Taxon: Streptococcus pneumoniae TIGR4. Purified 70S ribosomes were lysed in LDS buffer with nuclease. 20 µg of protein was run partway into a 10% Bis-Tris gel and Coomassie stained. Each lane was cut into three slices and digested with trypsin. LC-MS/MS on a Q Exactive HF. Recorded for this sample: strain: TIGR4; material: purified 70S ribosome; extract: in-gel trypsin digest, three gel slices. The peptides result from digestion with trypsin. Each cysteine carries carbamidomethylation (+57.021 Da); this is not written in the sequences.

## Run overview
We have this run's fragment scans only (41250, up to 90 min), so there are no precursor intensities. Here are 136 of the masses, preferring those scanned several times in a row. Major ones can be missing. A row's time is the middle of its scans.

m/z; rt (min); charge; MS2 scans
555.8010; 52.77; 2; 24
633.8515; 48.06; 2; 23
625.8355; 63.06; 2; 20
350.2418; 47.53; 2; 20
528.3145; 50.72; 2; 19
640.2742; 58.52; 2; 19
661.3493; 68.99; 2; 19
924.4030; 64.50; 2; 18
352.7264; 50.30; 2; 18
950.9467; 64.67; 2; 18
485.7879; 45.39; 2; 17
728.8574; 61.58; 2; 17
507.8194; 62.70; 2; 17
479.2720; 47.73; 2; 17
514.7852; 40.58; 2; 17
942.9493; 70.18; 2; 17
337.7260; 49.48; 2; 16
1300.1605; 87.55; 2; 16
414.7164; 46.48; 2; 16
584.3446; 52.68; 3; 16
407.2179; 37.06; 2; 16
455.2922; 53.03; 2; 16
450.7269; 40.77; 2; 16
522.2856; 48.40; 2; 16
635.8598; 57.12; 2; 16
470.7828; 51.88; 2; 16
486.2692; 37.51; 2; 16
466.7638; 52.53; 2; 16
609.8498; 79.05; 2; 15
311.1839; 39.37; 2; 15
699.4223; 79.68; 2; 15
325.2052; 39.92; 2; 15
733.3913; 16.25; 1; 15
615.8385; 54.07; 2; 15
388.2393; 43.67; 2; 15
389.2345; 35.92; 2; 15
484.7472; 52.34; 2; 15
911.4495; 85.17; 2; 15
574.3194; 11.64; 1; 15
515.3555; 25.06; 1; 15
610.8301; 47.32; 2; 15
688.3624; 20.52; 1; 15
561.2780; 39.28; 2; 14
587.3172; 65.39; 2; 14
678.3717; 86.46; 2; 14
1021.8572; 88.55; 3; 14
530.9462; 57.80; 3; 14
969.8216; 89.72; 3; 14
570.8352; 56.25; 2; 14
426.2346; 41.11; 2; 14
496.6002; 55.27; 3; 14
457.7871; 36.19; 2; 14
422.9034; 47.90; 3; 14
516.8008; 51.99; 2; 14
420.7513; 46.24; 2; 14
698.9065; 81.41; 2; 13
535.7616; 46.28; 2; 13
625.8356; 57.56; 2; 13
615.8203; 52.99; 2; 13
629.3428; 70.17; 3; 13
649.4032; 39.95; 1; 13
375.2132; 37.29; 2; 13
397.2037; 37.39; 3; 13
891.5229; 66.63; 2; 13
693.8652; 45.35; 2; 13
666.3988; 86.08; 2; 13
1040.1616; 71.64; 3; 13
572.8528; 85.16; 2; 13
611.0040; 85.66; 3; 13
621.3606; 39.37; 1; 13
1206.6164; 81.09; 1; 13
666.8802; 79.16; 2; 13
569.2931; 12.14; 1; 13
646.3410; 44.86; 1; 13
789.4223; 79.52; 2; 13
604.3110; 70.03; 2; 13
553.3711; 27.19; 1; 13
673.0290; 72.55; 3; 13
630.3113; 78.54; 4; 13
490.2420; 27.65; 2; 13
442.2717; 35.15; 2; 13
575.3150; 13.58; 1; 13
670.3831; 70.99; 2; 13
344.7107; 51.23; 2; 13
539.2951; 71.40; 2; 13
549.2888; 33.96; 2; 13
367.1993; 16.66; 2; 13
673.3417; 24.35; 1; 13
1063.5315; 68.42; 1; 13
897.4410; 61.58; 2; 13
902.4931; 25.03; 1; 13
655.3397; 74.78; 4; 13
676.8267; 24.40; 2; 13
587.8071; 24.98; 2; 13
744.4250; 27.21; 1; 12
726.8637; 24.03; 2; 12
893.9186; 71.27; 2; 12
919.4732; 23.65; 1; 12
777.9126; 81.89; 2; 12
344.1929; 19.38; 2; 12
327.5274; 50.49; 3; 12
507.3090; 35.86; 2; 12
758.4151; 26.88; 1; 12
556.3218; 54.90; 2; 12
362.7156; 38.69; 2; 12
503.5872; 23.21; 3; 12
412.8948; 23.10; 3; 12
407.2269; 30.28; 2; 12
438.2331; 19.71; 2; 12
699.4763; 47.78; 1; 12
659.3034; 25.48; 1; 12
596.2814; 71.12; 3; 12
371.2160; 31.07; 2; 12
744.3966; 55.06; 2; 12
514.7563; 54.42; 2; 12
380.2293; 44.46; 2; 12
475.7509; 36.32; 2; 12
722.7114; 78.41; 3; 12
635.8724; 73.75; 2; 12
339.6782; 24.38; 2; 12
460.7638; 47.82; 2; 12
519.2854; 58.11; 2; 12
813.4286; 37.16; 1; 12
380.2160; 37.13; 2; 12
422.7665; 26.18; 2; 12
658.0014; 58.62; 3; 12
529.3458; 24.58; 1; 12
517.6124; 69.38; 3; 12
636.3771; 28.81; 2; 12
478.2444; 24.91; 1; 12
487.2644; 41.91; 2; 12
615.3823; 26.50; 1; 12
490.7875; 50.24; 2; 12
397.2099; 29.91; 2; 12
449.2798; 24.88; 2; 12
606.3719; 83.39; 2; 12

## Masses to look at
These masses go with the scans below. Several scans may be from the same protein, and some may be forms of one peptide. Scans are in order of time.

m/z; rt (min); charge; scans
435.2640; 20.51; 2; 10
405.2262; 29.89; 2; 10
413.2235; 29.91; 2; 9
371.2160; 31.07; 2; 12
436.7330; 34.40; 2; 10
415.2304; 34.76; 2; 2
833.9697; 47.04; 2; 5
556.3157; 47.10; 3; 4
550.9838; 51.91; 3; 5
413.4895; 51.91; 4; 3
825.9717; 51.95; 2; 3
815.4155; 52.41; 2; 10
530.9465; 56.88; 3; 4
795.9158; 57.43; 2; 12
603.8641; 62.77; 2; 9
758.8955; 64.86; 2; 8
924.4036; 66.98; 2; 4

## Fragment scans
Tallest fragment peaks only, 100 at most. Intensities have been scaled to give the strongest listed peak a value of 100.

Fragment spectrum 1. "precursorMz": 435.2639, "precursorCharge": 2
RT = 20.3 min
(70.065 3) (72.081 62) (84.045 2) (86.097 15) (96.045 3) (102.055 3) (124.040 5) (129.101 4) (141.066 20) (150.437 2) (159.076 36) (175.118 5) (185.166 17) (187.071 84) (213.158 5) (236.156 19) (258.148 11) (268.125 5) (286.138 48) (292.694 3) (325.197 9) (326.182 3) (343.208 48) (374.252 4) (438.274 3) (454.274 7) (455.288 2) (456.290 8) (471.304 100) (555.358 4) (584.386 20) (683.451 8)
Rank 1: GEVLPARK - 99%
Source protein: Small ribosomal subunit protein uS3 (rpsC, P0A4C3)
Annotated peaks:
374.252 y3
471.304 y4
236.156 y4^2
584.386 y5
292.694 y5^2
683.451 y6
187.071 b2
286.138 b3
129.101 y1-18
454.274 y4-17
268.125 b3-18
159.076 a2
258.148 a3
185.166 VL-28 internal
213.158 VL internal
325.197 PAR internal
70.065 imm. P
72.081 imm. V
84.045 imm. E-18
86.097 imm. L/I
102.055 imm. E

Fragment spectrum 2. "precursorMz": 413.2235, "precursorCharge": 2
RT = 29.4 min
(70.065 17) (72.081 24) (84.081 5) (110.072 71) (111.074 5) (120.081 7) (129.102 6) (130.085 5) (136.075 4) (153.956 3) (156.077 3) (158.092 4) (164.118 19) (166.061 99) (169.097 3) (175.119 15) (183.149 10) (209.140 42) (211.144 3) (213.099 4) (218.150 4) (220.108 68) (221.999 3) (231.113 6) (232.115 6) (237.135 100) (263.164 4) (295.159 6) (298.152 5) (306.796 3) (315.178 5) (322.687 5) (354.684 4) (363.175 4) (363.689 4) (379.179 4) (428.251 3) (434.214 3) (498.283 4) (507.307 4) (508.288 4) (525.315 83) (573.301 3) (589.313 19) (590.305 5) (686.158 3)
Rank 1: VHPIGM(ox)R - 98%
Source protein: Small ribosomal subunit protein uS3 (rpsC, P0A4C3)
Annotated peaks:
175.119 y1
379.179 y3
589.313 y5
295.159 y5^2
363.689 y6^2
237.135 b2
158.092 y1-17
315.178 y3-64
525.315 y5-64
209.140 a2
183.149 PI-28 internal
211.144 PI internal
70.065 imm. P
72.081 imm. V
110.072 imm. H
111.074 imm. H 13C

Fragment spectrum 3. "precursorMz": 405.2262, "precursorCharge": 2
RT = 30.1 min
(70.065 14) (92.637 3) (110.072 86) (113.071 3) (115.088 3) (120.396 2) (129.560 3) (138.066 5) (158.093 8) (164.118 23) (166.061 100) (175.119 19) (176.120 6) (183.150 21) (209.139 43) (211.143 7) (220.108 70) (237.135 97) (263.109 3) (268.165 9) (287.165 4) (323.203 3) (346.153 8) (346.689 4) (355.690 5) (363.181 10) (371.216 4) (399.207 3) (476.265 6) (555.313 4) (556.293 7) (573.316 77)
Compared with scan 2, this peptide measures about 15.99 Da lighter. Recurring here: that scan's b2 and y1. Shifted by that mass, divided by the ion's charge: scan 2's y3 to 363.181, y5 to 573.316, y5^2 to 287.165, y6^2 to 355.690.
Rank 1: VHPIGMR - 99%
Source protein: Small ribosomal subunit protein uS3 (rpsC, P0A4C3)
Annotated peaks:
175.119 y1
363.181 y3
476.265 y4
573.316 y5
287.165 y5^2
355.690 y6^2
237.135 b2
158.093 y1-17
346.153 y3-17
556.293 y5-17
209.139 a2
183.150 PI-28 internal
211.143 PI internal
268.165 PIG internal
399.207 PIGM internal
70.065 imm. P
110.072 imm. H

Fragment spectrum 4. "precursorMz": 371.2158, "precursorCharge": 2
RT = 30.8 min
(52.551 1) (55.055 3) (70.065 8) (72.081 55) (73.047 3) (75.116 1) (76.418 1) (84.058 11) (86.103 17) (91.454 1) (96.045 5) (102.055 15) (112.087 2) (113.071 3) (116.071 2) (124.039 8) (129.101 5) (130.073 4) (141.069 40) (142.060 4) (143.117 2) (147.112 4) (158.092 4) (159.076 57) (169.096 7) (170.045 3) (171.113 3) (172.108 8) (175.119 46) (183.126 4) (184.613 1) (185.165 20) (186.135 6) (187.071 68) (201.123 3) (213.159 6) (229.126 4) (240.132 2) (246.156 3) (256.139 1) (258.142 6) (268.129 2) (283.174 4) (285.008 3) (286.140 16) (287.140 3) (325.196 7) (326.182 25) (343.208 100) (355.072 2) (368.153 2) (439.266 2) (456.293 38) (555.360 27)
Compared with scan 1, this peptide measures about 128.10 Da lighter. The peaks in common include scan 1's b2 and b3. Moved by the same mass: scan 1's y3 to 246.156 (y2 here), y4 to 343.208 (y3 here), y5 to 456.293 (y4 here), y6 to 555.360 (y5 here).
Rank 1: GEVLPAR - 99%
Source protein: Small ribosomal subunit protein uS3 (rpsC, P0A4C3)
Annotated peaks:
175.119 y1
246.156 y2
343.208 y3
456.293 y4
555.360 y5
187.071 b2
286.140 b3
158.092 y1-17
229.126 y2-17
325.196 y3-18
326.182 y3-17
439.266 y4-17
268.129 b3-18
159.076 a2
258.142 a3
169.096 PA internal
185.165 VL-28 internal
213.159 VL internal
70.065 imm. P
72.081 imm. V
102.055 imm. E
112.087 imm. R-17

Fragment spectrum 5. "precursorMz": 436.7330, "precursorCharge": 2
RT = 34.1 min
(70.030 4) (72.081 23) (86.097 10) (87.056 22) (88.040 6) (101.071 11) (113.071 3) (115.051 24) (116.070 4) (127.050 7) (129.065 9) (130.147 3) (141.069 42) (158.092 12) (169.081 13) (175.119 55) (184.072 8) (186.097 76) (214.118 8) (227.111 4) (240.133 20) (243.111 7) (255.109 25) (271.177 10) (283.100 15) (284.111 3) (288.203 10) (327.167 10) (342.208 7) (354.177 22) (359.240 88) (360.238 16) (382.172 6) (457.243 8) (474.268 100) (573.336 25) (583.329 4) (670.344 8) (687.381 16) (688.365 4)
Rank 1: GGANVDALR - 99%
Source protein: Small ribosomal subunit protein uS3 (rpsC, P0A4C3)
Annotated peaks:
175.119 y1
288.203 y2
359.240 y3
474.268 y4
573.336 y5
687.381 y6
115.051 b2
271.177 y2-17
457.243 y4-17
283.100 b4-17
382.172 b5-17
87.056 a2
158.092 a3
101.071 GA-28 internal
129.065 GA internal
214.118 NV internal
243.111 GAN internal
72.081 imm. V
86.097 imm. L/I
88.040 imm. D

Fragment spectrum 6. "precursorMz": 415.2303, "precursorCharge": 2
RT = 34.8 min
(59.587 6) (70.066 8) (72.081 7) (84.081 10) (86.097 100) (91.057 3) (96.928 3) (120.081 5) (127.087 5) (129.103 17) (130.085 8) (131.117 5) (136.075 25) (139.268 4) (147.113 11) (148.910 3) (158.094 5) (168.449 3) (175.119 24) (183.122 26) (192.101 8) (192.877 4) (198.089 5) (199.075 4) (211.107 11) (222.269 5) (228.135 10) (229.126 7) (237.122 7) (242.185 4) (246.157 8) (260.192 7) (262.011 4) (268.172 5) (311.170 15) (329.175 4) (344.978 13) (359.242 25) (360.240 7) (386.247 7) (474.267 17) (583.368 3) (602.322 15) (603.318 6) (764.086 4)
Rank 1: LNGADIAR - 99%
Source protein: Small ribosomal subunit protein uS3 (rpsC, P0A4C3)
Annotated peaks:
175.119 y1
246.157 y2
359.242 y3
474.267 y4
602.322 y6
228.135 b2
158.094 y1-17
211.107 b2-17
86.097 imm. L/I

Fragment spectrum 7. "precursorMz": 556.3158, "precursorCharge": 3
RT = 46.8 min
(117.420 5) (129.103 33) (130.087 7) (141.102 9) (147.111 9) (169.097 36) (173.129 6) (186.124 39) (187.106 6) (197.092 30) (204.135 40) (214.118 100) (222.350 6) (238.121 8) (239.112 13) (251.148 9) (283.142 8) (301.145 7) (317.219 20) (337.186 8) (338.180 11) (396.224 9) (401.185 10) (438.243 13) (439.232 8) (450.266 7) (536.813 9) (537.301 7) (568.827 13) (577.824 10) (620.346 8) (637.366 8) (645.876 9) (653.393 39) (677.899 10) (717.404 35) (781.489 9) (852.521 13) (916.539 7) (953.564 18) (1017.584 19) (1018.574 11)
Rank 1: VNVSLHTAKPGM(ox)VIGK - 99%
Source protein: Small ribosomal subunit protein uS3 (rpsC, P0A4C3)
Annotated peaks:
147.111 y1
204.135 y2
317.219 y3
620.346 y6
717.404 y7
916.539 y9
1017.584 y10
577.824 y11^2
214.118 b2
129.103 y1-18
130.087 y1-17
187.106 y2-17
568.827 y11-18^2
197.092 b2-17
186.124 a2
401.185 PGM(ox)V internal
439.232 SLHT internal

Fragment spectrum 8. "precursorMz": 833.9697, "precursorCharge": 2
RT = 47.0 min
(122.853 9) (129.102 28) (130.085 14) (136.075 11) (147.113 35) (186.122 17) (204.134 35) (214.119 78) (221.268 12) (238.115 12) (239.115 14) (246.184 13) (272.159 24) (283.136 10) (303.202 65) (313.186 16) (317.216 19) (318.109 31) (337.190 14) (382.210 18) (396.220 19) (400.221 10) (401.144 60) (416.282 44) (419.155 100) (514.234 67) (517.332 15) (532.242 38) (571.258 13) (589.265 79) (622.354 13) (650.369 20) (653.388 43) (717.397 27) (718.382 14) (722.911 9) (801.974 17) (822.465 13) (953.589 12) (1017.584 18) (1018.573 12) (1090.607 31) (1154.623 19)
The same neutral mass as scan 7, at another charge and at about the same time. The peaks in common include that scan's b2, y1, y2, y3, y7 and y10.
Rank 1: VNVSLHTAKPGM(ox)VIGK - 98%
Source protein: Small ribosomal subunit protein uS3 (rpsC, P0A4C3)
Annotated peaks:
147.113 y1
204.134 y2
317.216 y3
416.282 y4
717.397 y7
1017.584 y10
1154.623 y11
214.119 b2
313.186 b3
400.221 b4
650.369 b6
129.102 y1-18
130.085 y1-17
382.210 b4-18
186.122 a2
801.974 precursor-64^2

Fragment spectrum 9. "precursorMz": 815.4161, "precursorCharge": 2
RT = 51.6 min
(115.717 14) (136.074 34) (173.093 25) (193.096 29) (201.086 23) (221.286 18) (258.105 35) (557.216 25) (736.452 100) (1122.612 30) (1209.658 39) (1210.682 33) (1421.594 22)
Rank 1: AEGYSEGTVPLHTLR - 90%
Source protein: Small ribosomal subunit protein uS3 (rpsC, P0A4C3)
Annotated peaks:
736.452 y6
1122.612 y10
1209.658 y11
201.086 b2
258.105 b3
173.093 a2
136.074 imm. Y

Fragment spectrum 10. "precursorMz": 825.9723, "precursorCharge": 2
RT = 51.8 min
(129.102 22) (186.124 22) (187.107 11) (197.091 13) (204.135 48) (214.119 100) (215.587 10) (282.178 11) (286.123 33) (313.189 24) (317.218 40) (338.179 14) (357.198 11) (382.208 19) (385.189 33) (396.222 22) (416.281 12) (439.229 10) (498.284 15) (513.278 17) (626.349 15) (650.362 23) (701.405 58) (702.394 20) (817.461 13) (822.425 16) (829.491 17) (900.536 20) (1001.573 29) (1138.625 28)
Compared with scan 8, the neutral mass is about 15.99 Da lighter. Shared peaks include that scan's b2, b3, b6, y2, y3 and y4. Moved by the same mass: scan 8's y7 to 701.405, y10 to 1001.573, y11 to 1138.625.
Rank 1: VNVSLHTAKPGMVIGK - 99%
Source protein: Small ribosomal subunit protein uS3 (rpsC, P0A4C3)
Annotated peaks:
204.135 y2
317.218 y3
416.281 y4
701.405 y7
829.491 y8
900.536 y9
1001.573 y10
1138.625 y11
214.119 b2
313.189 b3
650.362 b6
129.102 y1-18
187.107 y2-17
197.091 b2-17
382.208 b4-18
186.124 a2
817.461 precursor-17^2
286.123 PGM internal
385.189 PGMV internal
439.229 SLHT internal

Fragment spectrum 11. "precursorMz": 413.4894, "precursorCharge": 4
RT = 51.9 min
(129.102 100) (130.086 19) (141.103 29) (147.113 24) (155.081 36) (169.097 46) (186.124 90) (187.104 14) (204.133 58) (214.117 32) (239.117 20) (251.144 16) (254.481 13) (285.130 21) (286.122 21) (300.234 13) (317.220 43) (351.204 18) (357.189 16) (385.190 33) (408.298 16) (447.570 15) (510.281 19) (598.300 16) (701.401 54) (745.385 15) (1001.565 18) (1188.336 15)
The same neutral mass as scan 10, in a different charge state and at about the same time. Recurring here: that scan's b2, y2, y3, y7 and y10.
Rank 1: VNVSLHTAKPGMVIGK - 90%
Source protein: Small ribosomal subunit protein uS3 (rpsC, P0A4C3)
Annotated peaks:
147.113 y1
204.133 y2
317.220 y3
701.401 y7
351.204 y7^2
1001.565 y10
214.117 b2
129.102 y1-18
130.086 y1-17
186.124 a2
155.081 PG internal
286.122 PGM internal
385.190 PGMV internal

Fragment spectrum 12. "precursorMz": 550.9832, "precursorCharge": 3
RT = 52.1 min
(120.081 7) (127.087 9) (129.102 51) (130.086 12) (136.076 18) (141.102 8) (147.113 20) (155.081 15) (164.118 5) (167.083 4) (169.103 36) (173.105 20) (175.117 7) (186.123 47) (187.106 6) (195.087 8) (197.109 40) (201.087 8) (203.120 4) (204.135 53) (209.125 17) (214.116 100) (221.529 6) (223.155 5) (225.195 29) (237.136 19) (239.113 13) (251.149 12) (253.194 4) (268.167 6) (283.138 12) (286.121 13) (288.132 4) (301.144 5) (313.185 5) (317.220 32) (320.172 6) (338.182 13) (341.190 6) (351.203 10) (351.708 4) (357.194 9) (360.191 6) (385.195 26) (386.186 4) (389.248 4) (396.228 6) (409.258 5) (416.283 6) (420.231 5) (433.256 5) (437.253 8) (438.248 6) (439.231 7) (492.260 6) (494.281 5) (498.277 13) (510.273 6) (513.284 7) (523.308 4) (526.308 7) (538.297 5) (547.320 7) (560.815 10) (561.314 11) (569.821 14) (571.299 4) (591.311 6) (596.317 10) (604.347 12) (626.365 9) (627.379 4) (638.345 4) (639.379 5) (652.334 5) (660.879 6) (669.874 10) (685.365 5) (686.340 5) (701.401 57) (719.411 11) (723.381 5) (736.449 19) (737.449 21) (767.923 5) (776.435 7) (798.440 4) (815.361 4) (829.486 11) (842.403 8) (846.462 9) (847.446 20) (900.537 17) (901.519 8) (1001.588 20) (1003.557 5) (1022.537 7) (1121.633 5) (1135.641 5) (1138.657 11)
Same neutral mass as scan 11, at another charge and at about the same time. The peaks in common include scan 11's b2, y1, y2, y3, y7, y7^2 and y10.
Rank 1: VNVSLHTAKPGMVIGK - 99%
Source protein: Small ribosomal subunit protein uS3 (rpsC, P0A4C3)
Annotated peaks:
147.113 y1
204.135 y2
317.220 y3
416.283 y4
547.320 y5
604.347 y6
701.401 y7
351.203 y7^2
829.486 y8
900.537 y9
1001.588 y10
1138.657 y11
569.821 y11^2
626.365 y12^2
669.874 y13^2
719.411 y14^2
776.435 y15^2
214.116 b2
313.185 b3
129.102 y1-18
130.086 y1-17
187.106 y2-17
1121.633 y11-17
560.815 y11-18^2
561.314 y11-17^2
660.879 y13-18^2
767.923 y15-17^2
186.123 a2
127.087 PG-28 internal
155.081 PG internal
223.155 LH-28 internal
239.113 HT internal
251.149 LH internal
286.121 PGM internal
320.172 SLH-18 internal
338.182 SLH internal
438.248 HTAK internal
439.231 SLHT internal
498.277 PGMVI internal
Likely also present: HVPVYIQEDMVGHK (3+), giving b2 237.136, y3 341.190, b4 433.256, y5 571.299, b5 596.317

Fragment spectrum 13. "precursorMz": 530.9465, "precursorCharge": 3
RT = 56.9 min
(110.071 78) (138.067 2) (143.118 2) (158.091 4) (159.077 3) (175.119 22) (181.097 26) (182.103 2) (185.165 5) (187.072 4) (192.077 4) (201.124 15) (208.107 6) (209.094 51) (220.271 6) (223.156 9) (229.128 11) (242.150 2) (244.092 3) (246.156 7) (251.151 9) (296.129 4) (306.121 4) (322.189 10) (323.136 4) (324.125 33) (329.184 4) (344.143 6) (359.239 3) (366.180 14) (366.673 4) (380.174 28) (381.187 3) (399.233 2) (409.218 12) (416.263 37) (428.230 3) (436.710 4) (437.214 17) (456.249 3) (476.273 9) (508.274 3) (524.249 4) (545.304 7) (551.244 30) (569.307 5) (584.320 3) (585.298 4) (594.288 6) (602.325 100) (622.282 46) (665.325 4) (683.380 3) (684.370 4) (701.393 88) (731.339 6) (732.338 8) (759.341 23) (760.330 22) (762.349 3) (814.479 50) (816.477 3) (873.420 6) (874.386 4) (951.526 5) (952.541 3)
Rank 1: QPDLDAHLVGEGIAR - 99%
Source protein: Small ribosomal subunit protein uS3 (rpsC, P0A4C3)
Annotated peaks:
175.119 y1
246.156 y2
359.239 y3
416.263 y4
545.304 y5
602.325 y6
701.393 y7
814.479 y8
476.273 y9^2
569.307 y11^2
158.091 y1-17
229.128 y2-17
399.233 y4-17
584.320 y6-18
585.298 y6-17
683.380 y7-18
684.370 y7-17
208.107 b2-18
209.094 b2-17
323.136 b3-18
551.244 b5-18
622.282 b6-18
759.341 b7-18
760.330 b7-17
380.174 b7-18^2
437.214 b8-17^2
159.077 DA-28 internal
187.072 DA internal
223.156 HL-28 internal
242.150 GIA internal
244.092 GEG internal
251.151 HL internal
322.189 AHL internal
344.143 DLD internal
110.071 imm. H

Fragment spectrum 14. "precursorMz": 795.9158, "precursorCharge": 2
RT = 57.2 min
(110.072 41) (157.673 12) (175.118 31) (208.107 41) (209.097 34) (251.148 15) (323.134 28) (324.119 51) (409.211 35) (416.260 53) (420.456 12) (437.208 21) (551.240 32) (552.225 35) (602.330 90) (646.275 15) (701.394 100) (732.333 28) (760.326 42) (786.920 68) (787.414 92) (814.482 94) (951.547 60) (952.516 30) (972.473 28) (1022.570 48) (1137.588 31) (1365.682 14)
Same neutral mass as scan 13, at another charge and at about the same time. Shared peaks include that scan's y1, y4, y6, y7 and y8.
Rank 1: QPDLDAHLVGEGIAR - 99%
Source protein: Small ribosomal subunit protein uS3 (rpsC, P0A4C3)
Annotated peaks:
175.118 y1
416.260 y4
602.330 y6
701.394 y7
814.482 y8
951.547 y9
1022.570 y10
1137.588 y11
208.107 b2-18
323.134 b3-18
324.119 b3-17
437.208 b4-17
551.240 b5-18
552.225 b5-17
760.326 b7-17
972.473 b9-17
786.920 precursor-18^2
787.414 precursor-17^2
251.148 HL internal
110.072 imm. H

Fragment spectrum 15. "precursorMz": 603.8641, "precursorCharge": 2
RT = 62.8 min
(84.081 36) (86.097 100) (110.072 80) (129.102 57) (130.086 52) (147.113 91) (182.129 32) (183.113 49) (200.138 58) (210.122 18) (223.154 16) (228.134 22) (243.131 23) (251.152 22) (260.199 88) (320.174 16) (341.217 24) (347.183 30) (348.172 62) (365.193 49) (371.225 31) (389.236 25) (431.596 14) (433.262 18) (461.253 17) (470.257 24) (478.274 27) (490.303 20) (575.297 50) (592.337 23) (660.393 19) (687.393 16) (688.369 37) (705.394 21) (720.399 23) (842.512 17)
Rank 1: QVHINIIEIK - 99%
Source protein: Small ribosomal subunit protein uS3 (rpsC, P0A4C3)
Annotated peaks:
147.113 y1
260.199 y2
389.236 y3
490.303 y8^2
228.134 b2
365.193 b3
478.274 b4
705.394 b6
129.102 y1-18
130.086 y1-17
371.225 y3-18
210.122 b2-18
347.183 b3-18
348.172 b3-17
461.253 b4-17
575.297 b5-17
687.393 b6-18
688.369 b6-17
200.138 a2
223.154 HI-28 internal
251.152 HI internal
341.217 INI internal
470.257 NIIE internal
84.081 imm. K-17
86.097 imm. L/I
110.072 imm. H

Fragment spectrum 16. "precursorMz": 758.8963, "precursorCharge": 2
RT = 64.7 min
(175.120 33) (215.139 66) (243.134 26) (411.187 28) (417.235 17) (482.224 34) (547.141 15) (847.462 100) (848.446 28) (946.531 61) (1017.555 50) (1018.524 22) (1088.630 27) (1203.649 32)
Rank 1: ELADAAVSTIEIER - 90%
Source protein: Small ribosomal subunit protein uS3 (rpsC, P0A4C3)
Annotated peaks:
175.120 y1
847.462 y7
946.531 y8
1017.555 y9
243.134 b2
411.187 b4-18
482.224 b5-18
215.139 a2

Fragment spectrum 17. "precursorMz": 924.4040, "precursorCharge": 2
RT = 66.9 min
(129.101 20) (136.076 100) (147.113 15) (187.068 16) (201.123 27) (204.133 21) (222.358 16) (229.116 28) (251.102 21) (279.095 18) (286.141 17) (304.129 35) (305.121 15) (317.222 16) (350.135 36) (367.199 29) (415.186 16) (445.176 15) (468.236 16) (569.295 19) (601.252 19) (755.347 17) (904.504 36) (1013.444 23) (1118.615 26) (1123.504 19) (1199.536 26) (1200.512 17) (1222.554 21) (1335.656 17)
Rank 1: ADIDYAWEEADTTYGK - 99%
Source protein: Small ribosomal subunit protein uS3 (rpsC, P0A4C3)
Annotated peaks:
147.113 y1
204.133 y2
367.199 y3
468.236 y4
569.295 y5
755.347 y7
1013.444 y9
1199.536 y10
187.068 b2
415.186 b4
350.135 DYA internal
445.176 WEE internal
136.076 imm. Y

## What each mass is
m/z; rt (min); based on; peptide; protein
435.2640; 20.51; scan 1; GEVLPARK; rpsC
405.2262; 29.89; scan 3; VHPIGMR; rpsC
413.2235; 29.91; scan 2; VHPIGM(ox)R; rpsC
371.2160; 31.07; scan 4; GEVLPAR; rpsC
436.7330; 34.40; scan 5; GGANVDALR; rpsC
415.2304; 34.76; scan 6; LNGADIAR; rpsC
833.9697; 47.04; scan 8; VNVSLHTAKPGM(ox)VIGK; rpsC
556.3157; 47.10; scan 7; VNVSLHTAKPGM(ox)VIGK; rpsC
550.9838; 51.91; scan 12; VNVSLHTAKPGMVIGK; rpsC
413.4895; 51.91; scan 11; VNVSLHTAKPGMVIGK; rpsC
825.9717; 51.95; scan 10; VNVSLHTAKPGMVIGK; rpsC
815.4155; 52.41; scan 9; AEGYSEGTVPLHTLR; rpsC
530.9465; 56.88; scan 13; QPDLDAHLVGEGIAR; rpsC
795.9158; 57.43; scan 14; QPDLDAHLVGEGIAR; rpsC
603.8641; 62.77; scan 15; QVHINIIEIK; rpsC
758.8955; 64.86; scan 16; ELADAAVSTIEIER; rpsC
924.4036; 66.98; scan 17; ADIDYAWEEADTTYGK; rpsC

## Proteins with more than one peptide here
- Scans 1, 2, 3, 4, 5, 6, 7, 8, 9, 10, 11, 12, 13, 14, 15, 16 and 17: 11 peptides of Small ribosomal subunit protein uS3 (rpsC, P0A4C3). These scans cover residues 5-11, 45-58, 63-87, 97-121, 156-194 and 204-211 of its 217 residues.